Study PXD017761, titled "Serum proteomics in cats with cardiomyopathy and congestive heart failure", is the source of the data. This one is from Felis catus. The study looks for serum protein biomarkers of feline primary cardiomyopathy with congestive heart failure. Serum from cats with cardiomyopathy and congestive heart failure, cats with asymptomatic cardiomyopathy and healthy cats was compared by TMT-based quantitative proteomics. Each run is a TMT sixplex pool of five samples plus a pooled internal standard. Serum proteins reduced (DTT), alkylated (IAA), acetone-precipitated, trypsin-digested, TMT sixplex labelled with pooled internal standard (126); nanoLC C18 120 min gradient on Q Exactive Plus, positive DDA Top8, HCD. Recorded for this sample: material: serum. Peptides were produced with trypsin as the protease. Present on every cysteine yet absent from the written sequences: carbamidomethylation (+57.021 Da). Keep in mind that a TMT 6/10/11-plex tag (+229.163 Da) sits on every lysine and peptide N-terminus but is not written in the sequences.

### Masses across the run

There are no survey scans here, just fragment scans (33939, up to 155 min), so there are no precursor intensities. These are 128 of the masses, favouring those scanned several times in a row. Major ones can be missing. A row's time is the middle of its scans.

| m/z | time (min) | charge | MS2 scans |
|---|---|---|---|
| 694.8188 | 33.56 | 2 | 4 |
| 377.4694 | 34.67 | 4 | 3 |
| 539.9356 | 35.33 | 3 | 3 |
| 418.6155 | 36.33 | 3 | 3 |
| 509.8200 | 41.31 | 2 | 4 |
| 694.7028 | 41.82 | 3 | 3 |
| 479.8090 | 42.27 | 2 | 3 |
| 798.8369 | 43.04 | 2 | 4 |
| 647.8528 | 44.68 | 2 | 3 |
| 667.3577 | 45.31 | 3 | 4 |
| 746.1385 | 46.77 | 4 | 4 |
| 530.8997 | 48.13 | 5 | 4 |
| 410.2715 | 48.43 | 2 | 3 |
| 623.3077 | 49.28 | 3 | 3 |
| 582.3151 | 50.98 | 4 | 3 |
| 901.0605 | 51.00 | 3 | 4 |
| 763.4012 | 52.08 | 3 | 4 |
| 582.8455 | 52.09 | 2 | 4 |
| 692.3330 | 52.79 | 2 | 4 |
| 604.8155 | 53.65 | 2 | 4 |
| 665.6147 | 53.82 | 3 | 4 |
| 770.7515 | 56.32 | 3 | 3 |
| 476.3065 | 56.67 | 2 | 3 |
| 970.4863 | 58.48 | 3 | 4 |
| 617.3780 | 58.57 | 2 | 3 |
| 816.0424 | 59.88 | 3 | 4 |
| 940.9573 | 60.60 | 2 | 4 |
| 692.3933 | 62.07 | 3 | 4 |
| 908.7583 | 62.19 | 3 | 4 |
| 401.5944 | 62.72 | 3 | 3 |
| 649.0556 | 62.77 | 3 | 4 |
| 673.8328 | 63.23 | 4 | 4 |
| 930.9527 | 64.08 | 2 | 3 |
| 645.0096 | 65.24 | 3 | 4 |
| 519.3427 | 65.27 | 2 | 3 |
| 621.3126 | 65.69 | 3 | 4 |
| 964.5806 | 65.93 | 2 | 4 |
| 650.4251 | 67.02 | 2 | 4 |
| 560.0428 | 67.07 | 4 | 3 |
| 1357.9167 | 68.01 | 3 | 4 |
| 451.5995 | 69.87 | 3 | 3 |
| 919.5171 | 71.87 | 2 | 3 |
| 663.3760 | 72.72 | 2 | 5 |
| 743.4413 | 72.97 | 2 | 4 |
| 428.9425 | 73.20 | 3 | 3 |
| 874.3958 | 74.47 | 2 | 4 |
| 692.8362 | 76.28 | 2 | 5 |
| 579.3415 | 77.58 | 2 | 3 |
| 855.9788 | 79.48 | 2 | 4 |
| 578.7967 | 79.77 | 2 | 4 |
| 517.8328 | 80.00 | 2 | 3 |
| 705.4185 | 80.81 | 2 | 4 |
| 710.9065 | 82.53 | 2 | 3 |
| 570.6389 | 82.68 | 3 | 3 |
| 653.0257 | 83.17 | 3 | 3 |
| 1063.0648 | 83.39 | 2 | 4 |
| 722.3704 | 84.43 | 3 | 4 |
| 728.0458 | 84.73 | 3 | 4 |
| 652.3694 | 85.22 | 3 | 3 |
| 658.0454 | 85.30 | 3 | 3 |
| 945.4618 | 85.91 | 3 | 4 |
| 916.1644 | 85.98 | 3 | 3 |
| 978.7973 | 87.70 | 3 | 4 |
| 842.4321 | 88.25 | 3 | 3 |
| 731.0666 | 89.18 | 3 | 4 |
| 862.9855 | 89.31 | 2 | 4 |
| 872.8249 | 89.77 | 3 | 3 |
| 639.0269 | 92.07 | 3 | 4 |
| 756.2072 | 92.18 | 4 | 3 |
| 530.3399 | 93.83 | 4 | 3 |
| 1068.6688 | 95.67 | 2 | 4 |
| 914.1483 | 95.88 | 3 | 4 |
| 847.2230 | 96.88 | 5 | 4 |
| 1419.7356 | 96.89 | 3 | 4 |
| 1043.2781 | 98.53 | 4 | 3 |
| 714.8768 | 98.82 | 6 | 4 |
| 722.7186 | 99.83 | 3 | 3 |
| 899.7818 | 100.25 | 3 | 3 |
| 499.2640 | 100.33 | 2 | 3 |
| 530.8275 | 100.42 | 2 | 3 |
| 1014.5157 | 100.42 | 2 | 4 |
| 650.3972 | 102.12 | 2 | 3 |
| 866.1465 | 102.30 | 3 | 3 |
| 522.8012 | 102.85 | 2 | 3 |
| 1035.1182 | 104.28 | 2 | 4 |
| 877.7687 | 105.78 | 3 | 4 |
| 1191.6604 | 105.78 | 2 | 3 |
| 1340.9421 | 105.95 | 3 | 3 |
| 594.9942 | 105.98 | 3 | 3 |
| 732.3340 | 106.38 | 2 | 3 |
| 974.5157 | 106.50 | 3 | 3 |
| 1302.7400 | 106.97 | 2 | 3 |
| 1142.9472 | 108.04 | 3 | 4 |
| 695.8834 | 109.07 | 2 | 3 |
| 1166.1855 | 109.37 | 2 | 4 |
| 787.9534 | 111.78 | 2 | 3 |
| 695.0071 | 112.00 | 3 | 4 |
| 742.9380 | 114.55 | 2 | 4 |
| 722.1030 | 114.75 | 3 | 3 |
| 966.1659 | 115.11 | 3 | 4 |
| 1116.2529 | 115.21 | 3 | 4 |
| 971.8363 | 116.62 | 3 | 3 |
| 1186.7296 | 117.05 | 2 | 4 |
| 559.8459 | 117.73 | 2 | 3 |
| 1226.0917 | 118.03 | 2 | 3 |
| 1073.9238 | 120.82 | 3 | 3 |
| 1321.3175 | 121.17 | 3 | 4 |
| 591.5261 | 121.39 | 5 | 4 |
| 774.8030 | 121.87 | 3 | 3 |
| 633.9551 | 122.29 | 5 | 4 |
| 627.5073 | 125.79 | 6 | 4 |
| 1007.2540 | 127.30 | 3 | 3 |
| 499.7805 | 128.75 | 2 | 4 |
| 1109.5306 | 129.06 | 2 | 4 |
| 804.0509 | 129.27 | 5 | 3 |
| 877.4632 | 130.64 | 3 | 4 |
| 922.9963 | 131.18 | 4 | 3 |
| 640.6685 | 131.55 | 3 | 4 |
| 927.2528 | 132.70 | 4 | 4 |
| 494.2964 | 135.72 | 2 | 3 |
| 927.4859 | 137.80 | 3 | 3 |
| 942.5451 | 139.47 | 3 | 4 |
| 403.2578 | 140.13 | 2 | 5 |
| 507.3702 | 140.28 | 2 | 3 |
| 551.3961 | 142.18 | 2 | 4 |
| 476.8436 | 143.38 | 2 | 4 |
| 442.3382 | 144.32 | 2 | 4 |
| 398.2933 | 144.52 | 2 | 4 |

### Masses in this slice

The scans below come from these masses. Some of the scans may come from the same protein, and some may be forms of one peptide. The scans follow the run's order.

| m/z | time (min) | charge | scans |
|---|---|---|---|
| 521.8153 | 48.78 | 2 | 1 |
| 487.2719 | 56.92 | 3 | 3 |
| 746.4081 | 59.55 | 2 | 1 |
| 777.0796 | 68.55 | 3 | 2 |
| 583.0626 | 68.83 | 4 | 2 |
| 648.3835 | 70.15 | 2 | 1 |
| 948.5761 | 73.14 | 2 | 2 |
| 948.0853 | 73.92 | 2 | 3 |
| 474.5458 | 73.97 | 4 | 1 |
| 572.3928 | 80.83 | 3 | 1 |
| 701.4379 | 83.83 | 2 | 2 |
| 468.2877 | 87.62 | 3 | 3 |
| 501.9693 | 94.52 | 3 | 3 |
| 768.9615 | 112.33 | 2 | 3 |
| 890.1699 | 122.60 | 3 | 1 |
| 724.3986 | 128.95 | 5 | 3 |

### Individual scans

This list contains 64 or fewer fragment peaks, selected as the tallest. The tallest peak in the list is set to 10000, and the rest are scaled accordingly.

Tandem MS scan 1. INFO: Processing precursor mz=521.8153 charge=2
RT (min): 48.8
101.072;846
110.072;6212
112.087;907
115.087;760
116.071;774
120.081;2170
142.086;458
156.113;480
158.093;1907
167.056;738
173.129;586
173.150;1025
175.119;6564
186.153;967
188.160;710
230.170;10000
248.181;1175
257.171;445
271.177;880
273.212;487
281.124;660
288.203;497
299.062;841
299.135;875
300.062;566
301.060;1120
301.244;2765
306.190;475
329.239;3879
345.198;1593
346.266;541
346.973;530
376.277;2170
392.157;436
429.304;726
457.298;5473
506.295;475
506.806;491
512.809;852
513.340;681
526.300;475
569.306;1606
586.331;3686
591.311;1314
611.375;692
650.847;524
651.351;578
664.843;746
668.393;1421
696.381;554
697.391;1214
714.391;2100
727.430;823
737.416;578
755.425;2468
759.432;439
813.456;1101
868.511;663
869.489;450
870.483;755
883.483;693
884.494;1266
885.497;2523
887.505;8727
ID: VQPGGSLR (confidence 0.99)
Annotation:
m/z 101.072: immonium Q
m/z 112.087: immonium R-NH3
m/z 158.093: y1-NH3
m/z 175.119: y1
m/z 230.170: whole tag
m/z 271.177: y2-NH3
m/z 288.203: y2
m/z 299.135: internal-PGGS
m/z 301.244: a1
m/z 329.239: b1
m/z 429.304: a2
m/z 457.298: b2
m/z 512.809: precursor-H2O++
m/z 569.306: y6-NH3
m/z 586.331: y6
m/z 611.375: b4
m/z 668.393: b5
m/z 696.381: y7-H2O
m/z 714.391: y7
m/z 727.430: a6
m/z 737.416: b6-H2O
m/z 755.425: b6
m/z 868.511: b7

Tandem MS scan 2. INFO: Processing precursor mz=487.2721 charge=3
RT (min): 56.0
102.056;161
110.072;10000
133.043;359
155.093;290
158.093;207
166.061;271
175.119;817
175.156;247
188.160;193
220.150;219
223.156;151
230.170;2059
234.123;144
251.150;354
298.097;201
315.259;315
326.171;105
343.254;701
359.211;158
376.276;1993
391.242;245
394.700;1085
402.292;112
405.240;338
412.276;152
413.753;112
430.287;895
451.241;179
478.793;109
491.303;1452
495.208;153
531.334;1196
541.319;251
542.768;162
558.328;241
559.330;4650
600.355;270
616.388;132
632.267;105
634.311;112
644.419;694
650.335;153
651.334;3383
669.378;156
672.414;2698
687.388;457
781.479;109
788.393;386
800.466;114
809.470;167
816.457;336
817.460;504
ID: LSELHCDK (confidence 0.99)
Annotation:
m/z 102.056: immonium E
m/z 110.072: immonium H
m/z 133.043: immonium C(cam)
m/z 223.156: internal-LH-CO
m/z 230.170: whole tag
m/z 251.150: internal-LH
m/z 298.097: internal-HC
m/z 315.259: a1
m/z 326.171: y3++
m/z 343.254: b1
m/z 376.276: y1
m/z 394.700: y4++
m/z 402.292: a2
m/z 405.240: b5++
m/z 412.276: b2-H2O
m/z 430.287: b2
m/z 451.241: y5++
m/z 491.303: y2
m/z 531.334: a3
m/z 541.319: b3-H2O
m/z 542.768: b7++
m/z 559.330: b3
m/z 634.311: y3-NH3
m/z 644.419: a4
m/z 651.334: y3
m/z 672.414: b4
m/z 781.479: a5
m/z 788.393: y4
m/z 809.470: b5

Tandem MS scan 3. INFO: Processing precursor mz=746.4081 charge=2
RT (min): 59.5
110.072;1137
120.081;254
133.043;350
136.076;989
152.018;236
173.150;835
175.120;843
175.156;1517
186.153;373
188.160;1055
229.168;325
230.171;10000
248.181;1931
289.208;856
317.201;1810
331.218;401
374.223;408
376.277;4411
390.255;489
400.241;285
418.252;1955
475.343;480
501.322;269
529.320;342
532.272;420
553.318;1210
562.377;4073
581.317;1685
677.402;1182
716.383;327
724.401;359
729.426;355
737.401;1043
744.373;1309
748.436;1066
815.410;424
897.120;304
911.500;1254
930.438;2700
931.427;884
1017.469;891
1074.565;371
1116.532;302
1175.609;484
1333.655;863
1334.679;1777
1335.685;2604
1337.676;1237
ID: STYYADSVK (confidence 0.99)
Annotation:
m/z 136.076: immonium Y
m/z 230.171: whole tag
m/z 289.208: a1
m/z 317.201: b1
m/z 376.277: y1
m/z 390.255: a2
m/z 400.241: b2-H2O
m/z 418.252: b2
m/z 475.343: y2
m/z 553.318: a3
m/z 562.377: y3
m/z 581.317: b3
m/z 677.402: y4
m/z 716.383: a4
m/z 737.401: precursor-H2O++
m/z 744.373: b4
m/z 748.436: y5
m/z 815.410: b5
m/z 911.500: y6
m/z 930.438: b6
m/z 1017.469: b7
m/z 1074.565: y7
m/z 1116.532: b8
m/z 1175.609: y8

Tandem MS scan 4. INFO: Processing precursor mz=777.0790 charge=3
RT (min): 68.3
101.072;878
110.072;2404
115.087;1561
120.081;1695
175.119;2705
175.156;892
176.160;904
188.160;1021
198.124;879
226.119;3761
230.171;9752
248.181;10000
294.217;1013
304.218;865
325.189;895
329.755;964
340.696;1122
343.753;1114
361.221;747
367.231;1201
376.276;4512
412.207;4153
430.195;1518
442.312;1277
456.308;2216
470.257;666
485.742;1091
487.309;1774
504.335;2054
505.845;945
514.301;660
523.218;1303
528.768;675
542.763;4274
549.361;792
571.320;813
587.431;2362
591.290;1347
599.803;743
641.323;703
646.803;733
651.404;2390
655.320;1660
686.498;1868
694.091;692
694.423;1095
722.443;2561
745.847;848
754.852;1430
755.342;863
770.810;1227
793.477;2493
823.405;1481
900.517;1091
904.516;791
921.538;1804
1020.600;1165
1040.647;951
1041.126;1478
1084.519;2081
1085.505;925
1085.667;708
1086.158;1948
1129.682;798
ID: HFGHDFNPQVQAAFQK (confidence 0.99)
Annotation:
m/z 101.072: immonium Q
m/z 110.072: immonium H
m/z 120.081: immonium F
m/z 230.171: whole tag
m/z 325.189: internal-PQV
m/z 367.231: b1
m/z 376.276: y1
m/z 412.207: b5++
m/z 485.742: b6++
m/z 487.309: y2-NH3
m/z 504.335: y2
m/z 514.301: b2
m/z 542.763: b7++
m/z 571.320: b3
m/z 591.290: b8++
m/z 646.803: b9-NH3++
m/z 651.404: y3
m/z 655.320: b9++
m/z 722.443: y4
m/z 793.477: y5
m/z 823.405: b5
m/z 904.516: y6-NH3
m/z 921.538: y6
m/z 1020.600: y7
m/z 1084.519: b7

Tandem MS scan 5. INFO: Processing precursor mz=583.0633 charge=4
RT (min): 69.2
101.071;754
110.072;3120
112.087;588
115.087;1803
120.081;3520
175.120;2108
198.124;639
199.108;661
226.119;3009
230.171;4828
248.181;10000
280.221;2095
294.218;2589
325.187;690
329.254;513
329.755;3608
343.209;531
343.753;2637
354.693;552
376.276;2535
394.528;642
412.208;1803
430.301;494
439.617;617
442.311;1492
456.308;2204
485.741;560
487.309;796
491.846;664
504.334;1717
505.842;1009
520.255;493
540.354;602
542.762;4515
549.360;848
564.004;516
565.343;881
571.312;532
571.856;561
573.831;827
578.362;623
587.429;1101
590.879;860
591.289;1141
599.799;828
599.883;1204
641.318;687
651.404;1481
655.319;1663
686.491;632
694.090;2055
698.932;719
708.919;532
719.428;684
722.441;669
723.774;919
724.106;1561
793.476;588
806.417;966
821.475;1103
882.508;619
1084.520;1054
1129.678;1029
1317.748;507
Same neutral mass as scan 4, in a different charge state. The peaks in common include scan 4's b7++, b8++, b9++, y1, y2, y3, y4 and y5.
ID: HFGHDFNPQVQAAFQK (confidence 0.99)
Annotation:
m/z 101.071: immonium Q
m/z 110.072: immonium H
m/z 120.081: immonium F
m/z 230.171: whole tag
m/z 325.187: internal-PQV
m/z 354.693: b4++
m/z 376.276: y1
m/z 394.528: b8+++
m/z 412.208: b5++
m/z 485.741: b6++
m/z 487.309: y2-NH3
m/z 504.334: y2
m/z 542.762: b7++
m/z 591.289: b8++
m/z 651.404: y3
m/z 655.319: b9++
m/z 722.441: y4
m/z 793.476: y5
m/z 1084.520: b7

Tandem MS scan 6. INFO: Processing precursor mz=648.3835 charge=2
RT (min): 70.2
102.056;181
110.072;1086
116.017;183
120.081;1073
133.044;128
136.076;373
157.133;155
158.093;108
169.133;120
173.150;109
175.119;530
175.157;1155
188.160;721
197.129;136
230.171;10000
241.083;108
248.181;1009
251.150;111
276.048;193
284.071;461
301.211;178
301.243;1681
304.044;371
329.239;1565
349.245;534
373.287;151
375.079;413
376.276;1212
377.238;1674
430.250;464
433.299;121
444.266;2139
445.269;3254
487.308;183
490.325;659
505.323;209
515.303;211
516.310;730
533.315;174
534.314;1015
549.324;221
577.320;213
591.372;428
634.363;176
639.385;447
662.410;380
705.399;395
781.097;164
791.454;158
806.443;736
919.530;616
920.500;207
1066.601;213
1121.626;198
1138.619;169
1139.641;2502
ID: FLTAEEK (confidence 0.99)
Annotation:
m/z 102.056: immonium E
m/z 120.081: immonium F
m/z 230.171: whole tag
m/z 349.245: a1
m/z 376.276: y1
m/z 377.238: b1
m/z 487.308: y2-H2O
m/z 490.325: b2
m/z 505.323: y2
m/z 591.372: b3
m/z 634.363: y3
m/z 639.385: precursor-H2O++
m/z 662.410: b4
m/z 705.399: y4
m/z 791.454: b5
m/z 806.443: y5
m/z 919.530: y6
m/z 920.500: b6

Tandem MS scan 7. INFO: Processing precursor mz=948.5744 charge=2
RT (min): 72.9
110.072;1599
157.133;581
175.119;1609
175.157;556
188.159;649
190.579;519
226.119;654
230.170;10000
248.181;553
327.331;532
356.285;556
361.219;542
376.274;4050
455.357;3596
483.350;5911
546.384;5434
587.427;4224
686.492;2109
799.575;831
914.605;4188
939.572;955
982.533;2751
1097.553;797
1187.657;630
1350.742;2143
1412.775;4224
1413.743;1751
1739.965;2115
ID: KVLN(+0.98)SFSDGLK (confidence 0.99)
Annotation:
m/z 230.170: whole tag
m/z 376.274: y1
m/z 546.384: y3
m/z 587.427: b1
m/z 686.492: b2
m/z 799.575: b3
m/z 914.605: b4
m/z 939.572: precursor-H2O++
m/z 982.533: y7
m/z 1097.553: y8
m/z 1350.742: b8

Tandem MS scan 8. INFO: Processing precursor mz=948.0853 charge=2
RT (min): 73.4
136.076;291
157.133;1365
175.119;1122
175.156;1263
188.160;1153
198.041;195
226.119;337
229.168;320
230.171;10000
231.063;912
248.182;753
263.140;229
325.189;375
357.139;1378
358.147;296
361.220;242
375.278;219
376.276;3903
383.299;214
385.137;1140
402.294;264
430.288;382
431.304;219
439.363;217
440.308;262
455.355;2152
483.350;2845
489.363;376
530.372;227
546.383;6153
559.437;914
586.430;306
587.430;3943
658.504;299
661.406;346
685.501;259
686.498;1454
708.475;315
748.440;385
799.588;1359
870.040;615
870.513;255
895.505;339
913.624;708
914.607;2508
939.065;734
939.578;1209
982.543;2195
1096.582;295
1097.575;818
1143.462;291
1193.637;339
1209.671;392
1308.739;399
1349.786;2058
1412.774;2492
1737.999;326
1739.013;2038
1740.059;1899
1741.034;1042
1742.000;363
Relative to scan 7, the neutral mass is about 0.98 Da lighter. Recurring here: that scan's b1, b2, b3, y1, y3 and y7. Shifted by that mass: scan 7's b4 to 913.624, b8 to 1349.786, y8 to 1096.582.
ID: KVLNSFSDGLK (confidence 0.99)
Annotation:
m/z 230.171: whole tag
m/z 376.276: y1
m/z 489.363: y2
m/z 546.383: y3
m/z 559.437: a1
m/z 587.430: b1
m/z 658.504: a2
m/z 661.406: y4
m/z 686.498: b2
m/z 748.440: y5
m/z 799.588: b3
m/z 895.505: y6
m/z 913.624: b4
m/z 939.578: precursor-NH3++
m/z 982.543: y7
m/z 1096.582: y8
m/z 1209.671: y9
m/z 1308.739: y10
m/z 1349.786: b8

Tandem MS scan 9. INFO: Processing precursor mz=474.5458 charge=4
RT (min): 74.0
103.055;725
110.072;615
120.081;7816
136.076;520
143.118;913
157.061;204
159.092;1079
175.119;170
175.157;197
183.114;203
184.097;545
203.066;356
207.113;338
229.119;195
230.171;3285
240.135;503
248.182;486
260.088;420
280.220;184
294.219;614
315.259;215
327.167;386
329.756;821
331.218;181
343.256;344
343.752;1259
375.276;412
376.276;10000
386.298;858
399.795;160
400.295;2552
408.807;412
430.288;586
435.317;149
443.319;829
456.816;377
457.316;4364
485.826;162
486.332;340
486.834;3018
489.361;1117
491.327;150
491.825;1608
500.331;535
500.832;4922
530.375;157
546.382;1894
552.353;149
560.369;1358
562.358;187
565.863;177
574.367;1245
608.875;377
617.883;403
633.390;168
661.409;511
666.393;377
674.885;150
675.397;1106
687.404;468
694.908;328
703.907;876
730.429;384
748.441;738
The same neutral mass as scan 8, in a different charge state. Recurring here: that scan's y1, y2, y3, y4 and y5.
ID: KVLNSFSDGLK (confidence 0.99)
Annotation:
m/z 120.081: immonium F
m/z 203.066: internal-SD
m/z 230.171: whole tag
m/z 260.088: internal-SDG
m/z 294.219: b1++
m/z 343.752: b2++
m/z 376.276: y1
m/z 400.295: b3++
m/z 457.316: b4++
m/z 489.361: y2
m/z 491.825: b5-H2O++
m/z 500.832: b5++
m/z 546.382: y3
m/z 574.367: b6++
m/z 608.875: b7-H2O++
m/z 617.883: b7++
m/z 661.409: y4
m/z 666.393: b8-H2O++
m/z 675.397: b8++
m/z 694.908: b9-H2O++
m/z 703.907: b9++
m/z 730.429: y5-H2O
m/z 748.441: y5

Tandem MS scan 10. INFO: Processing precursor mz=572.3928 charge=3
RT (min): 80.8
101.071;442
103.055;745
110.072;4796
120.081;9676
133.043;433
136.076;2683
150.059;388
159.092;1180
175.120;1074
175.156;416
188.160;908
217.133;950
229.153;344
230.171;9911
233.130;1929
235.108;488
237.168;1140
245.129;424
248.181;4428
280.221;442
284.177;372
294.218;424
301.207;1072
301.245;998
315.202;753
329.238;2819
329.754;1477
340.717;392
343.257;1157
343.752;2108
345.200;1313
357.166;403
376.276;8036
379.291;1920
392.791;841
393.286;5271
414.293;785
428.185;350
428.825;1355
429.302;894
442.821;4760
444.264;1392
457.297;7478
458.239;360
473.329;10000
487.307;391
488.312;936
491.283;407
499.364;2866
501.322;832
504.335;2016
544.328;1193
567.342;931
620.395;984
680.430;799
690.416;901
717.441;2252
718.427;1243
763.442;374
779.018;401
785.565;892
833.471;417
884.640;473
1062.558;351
ID: unidentified

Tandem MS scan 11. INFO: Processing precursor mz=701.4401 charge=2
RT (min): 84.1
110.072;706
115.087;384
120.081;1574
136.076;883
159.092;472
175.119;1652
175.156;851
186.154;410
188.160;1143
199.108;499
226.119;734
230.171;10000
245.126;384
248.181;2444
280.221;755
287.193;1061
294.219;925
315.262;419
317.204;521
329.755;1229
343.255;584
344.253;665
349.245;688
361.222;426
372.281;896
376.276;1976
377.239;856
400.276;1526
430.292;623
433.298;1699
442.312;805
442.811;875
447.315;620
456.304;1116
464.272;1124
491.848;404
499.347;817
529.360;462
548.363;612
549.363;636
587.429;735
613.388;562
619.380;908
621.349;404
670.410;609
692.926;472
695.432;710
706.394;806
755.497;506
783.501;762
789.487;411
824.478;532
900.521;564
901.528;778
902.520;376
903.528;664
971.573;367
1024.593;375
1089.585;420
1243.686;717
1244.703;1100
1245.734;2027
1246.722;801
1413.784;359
ID: GLVNGLWGK (confidence 0.90)
Annotation:
m/z 159.092: immonium W
m/z 230.171: whole tag
m/z 287.193: b1
m/z 372.281: a2
m/z 376.276: y1
m/z 400.276: b2
m/z 433.298: y2
m/z 499.347: b3
m/z 613.388: b4
m/z 619.380: y3
m/z 670.410: b5
m/z 692.926: precursor-NH3++
m/z 755.497: a6
m/z 783.501: b6
m/z 789.487: y5
m/z 903.528: y6
Likely interfering peptide: FSIEFTAK/2 at m/z 700.91, with y2 447.315, b2 464.272, y3 548.363, y4 695.432, y5 824.478, y7 1024.593

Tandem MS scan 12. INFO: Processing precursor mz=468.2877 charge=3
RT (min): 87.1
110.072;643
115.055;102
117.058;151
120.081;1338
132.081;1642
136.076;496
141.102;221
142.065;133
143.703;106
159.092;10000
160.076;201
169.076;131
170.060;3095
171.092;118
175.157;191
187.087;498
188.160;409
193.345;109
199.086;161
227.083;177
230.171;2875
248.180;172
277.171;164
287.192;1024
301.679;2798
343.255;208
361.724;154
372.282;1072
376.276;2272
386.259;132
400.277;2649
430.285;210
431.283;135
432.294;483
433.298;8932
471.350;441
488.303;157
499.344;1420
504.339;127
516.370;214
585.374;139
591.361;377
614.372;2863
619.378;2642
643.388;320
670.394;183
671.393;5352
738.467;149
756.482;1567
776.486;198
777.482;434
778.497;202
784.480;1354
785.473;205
Compared with scan 11, this peptide measures about 0.98 Da heavier. Shared peaks include scan 11's b1, b2, b3, y1, y2 and y3. Shifted by that mass: that scan's b4 to 614.372, b5 to 671.393, b6 to 784.480.
ID: GLVN(+0.98)GLWGK (confidence 0.99)
Annotation:
m/z 159.092: immonium W
m/z 230.171: whole tag
m/z 287.192: b1
m/z 301.679: y3-NH3++
m/z 372.282: a2
m/z 376.276: y1
m/z 400.277: b2
m/z 433.298: y2
m/z 471.350: a3
m/z 499.344: b3
m/z 614.372: b4
m/z 619.378: y3
m/z 671.393: b5
m/z 756.482: a6
m/z 784.480: b6

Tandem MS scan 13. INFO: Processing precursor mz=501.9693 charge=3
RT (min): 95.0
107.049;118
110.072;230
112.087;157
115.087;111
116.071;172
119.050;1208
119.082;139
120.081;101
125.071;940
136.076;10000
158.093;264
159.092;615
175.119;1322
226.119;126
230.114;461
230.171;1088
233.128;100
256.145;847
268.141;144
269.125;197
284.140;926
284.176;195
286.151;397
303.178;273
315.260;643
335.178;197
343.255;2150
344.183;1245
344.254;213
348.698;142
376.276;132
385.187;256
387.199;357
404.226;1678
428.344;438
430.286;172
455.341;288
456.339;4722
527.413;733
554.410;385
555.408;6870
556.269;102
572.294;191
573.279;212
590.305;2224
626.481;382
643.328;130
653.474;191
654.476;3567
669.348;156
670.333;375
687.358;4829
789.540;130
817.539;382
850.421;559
ID: LLVVYPWTQR (confidence 0.99)
Annotation:
m/z 112.087: immonium R-NH3
m/z 136.076: immonium Y
m/z 158.093: y1-NH3
m/z 159.092: immonium W
m/z 175.119: y1
m/z 230.114: internal-TQ
m/z 230.171: whole tag
m/z 256.145: internal-PW-CO
m/z 284.140: internal-PW
m/z 286.151: y2-NH3
m/z 303.178: y2
m/z 315.260: a1
m/z 335.178: y5-H2O++
m/z 343.255: b1
m/z 344.183: y5++
m/z 385.187: internal-PWT
m/z 387.199: y3-NH3
m/z 404.226: y3
m/z 428.344: a2
m/z 456.339: b2
m/z 527.413: a3
m/z 555.408: b3
m/z 572.294: y4-H2O
m/z 573.279: y4-NH3
m/z 590.305: y4
m/z 626.481: a4
m/z 654.476: b4
m/z 669.348: y5-H2O
m/z 670.333: y5-NH3
m/z 687.358: y5
m/z 789.540: a5
m/z 817.539: b5
m/z 850.421: y6

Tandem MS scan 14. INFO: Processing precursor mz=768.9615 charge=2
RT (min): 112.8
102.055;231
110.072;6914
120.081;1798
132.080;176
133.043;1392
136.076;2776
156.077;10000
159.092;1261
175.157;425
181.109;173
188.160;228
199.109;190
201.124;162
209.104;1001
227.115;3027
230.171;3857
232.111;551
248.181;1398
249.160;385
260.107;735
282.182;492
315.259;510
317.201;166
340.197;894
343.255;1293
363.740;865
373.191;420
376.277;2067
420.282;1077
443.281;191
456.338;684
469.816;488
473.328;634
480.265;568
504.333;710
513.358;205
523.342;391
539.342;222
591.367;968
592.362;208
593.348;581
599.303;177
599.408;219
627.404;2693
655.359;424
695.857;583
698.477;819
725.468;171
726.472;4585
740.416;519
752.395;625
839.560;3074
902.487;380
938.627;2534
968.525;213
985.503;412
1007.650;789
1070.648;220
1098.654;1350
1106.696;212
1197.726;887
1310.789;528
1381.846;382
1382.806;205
ID: LLGNVLVCVLAH (confidence 0.99)
Annotation:
m/z 110.072: immonium H
m/z 133.043: immonium C(cam)
m/z 156.077: y1
m/z 209.104: y2-H2O
m/z 227.115: y2
m/z 230.171: whole tag
m/z 232.111: internal-VC-CO
m/z 260.107: internal-VC
m/z 315.259: a1
m/z 340.197: y3
m/z 343.255: b1
m/z 373.191: internal-LVC
m/z 456.338: b2
m/z 513.358: b3
m/z 599.303: y5
m/z 599.408: a4
m/z 627.404: b4
m/z 698.477: a5
m/z 726.472: b5
m/z 839.560: b6
m/z 938.627: b7
m/z 1098.654: b8
m/z 1197.726: b9
m/z 1381.846: b11

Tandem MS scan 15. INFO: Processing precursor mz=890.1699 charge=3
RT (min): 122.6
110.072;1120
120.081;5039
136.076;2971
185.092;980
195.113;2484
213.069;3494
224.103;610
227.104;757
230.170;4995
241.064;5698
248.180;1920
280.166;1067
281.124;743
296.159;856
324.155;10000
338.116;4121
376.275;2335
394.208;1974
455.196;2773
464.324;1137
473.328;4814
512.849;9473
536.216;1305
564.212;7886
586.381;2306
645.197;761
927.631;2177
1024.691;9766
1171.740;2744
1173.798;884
ID: unknown

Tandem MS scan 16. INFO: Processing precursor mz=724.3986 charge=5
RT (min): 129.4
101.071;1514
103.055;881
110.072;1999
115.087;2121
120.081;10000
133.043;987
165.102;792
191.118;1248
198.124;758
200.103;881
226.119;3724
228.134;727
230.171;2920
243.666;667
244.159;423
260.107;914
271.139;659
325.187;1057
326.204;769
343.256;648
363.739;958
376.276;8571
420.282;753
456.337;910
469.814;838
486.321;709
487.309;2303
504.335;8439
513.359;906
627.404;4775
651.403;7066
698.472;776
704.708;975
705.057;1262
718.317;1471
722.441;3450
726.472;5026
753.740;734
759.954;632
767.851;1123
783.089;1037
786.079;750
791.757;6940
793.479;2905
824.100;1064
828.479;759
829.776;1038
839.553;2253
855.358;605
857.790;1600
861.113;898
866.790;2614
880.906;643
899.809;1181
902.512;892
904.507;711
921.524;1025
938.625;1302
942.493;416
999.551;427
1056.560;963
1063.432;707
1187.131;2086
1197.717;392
Against scan 5, the neutral mass is about 1288.73 Da heavier. The peaks in common include that scan's y1, y2, y3, y4 and y5. Moved by the same mass, divided by the ion's charge: scan 5's b5++ to 1056.560 (b17++ here), b7++ to 1187.131 (b19++ here), b8+++ to 824.100 (b20+++ here).
ID: LLGNVLVCVLAHHFGHDFNPQVQAAFQK (confidence 0.99)
Annotation:
m/z 101.071: immonium Q
m/z 110.072: immonium H
m/z 120.081: immonium F
m/z 133.043: immonium C(cam)
m/z 198.124: internal-PQ-CO
m/z 200.103: internal-QA
m/z 226.119: internal-PQ
m/z 228.134: internal-QV
m/z 230.171: whole tag
m/z 244.159: y2-NH3++
m/z 260.107: internal-VC
m/z 271.139: internal-GNV
m/z 325.187: internal-PQV
m/z 326.204: y3++
m/z 343.256: b1
m/z 376.276: y1
m/z 456.337: b2
m/z 486.321: y2-H2O
m/z 487.309: y2-NH3
m/z 504.335: y2
m/z 513.359: b3
m/z 627.404: b4
m/z 651.403: y3
m/z 698.472: a5
m/z 704.708: b17+++
m/z 722.441: y4
m/z 726.472: b5
m/z 753.740: b18+++
m/z 759.954: b12++
m/z 791.757: b19+++
m/z 793.479: y5
m/z 824.100: b20+++
m/z 828.479: b13++
m/z 839.553: b6
m/z 866.790: b21+++
m/z 899.809: b22+++
m/z 904.507: y6-NH3
m/z 921.524: y6
m/z 938.625: b7
m/z 942.493: b23+++
m/z 1056.560: b17++
m/z 1187.131: b19++
m/z 1197.717: b9

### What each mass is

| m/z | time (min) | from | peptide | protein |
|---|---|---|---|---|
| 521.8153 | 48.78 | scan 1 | VQPGGSLR | IgH variable region (A0A291NH14) |
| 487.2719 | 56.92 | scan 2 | LSELHCDK | HBB (or a close relative) |
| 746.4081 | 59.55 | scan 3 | STYYADSVK | IgH variable region (A0A291NH14) |
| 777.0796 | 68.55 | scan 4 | HFGHDFNPQVQAAFQK | HBB (or a close relative) |
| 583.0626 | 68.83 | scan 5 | HFGHDFNPQVQAAFQK | HBB (or a close relative) |
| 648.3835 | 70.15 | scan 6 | FLTAEEK | HBB (or a close relative) |
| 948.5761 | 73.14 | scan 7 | KVLN(+0.98)SFSDGLK | HBB (or a close relative) |
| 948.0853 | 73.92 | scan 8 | KVLNSFSDGLK | HBB (or a close relative) |
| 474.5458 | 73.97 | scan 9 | KVLNSFSDGLK | HBB (or a close relative) |
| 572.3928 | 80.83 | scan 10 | not assigned | - |
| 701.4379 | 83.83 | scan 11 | GLVNGLWGK | HBB (or a close relative) |
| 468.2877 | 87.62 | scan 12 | GLVN(+0.98)GLWGK | HBB (or a close relative) |
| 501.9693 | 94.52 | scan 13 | LLVVYPWTQR | HBB (or a close relative) |
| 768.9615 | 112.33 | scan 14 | LLGNVLVCVLAH | HBB (or a close relative) |
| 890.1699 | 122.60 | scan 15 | not assigned | - |
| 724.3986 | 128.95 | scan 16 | LLGNVLVCVLAHHFGHDFNPQVQAAFQK | HBB (or a close relative) |

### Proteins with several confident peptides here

- Scans 1 and 3: 2 peptides of IgH variable region (A0A291NH14). These scans cover residues 31-38 and 75-83 of its 167 residues.
- Scans 2, 4, 5, 6, 7, 8, 9, 11, 12, 13, 14 and 16: 8 peptides of Hemoglobin subunit beta-A/B (HBB, P07412). These scans cover residues 2-17, 31-40, 66-76, 88-95 and 105-132 of its 146 residues.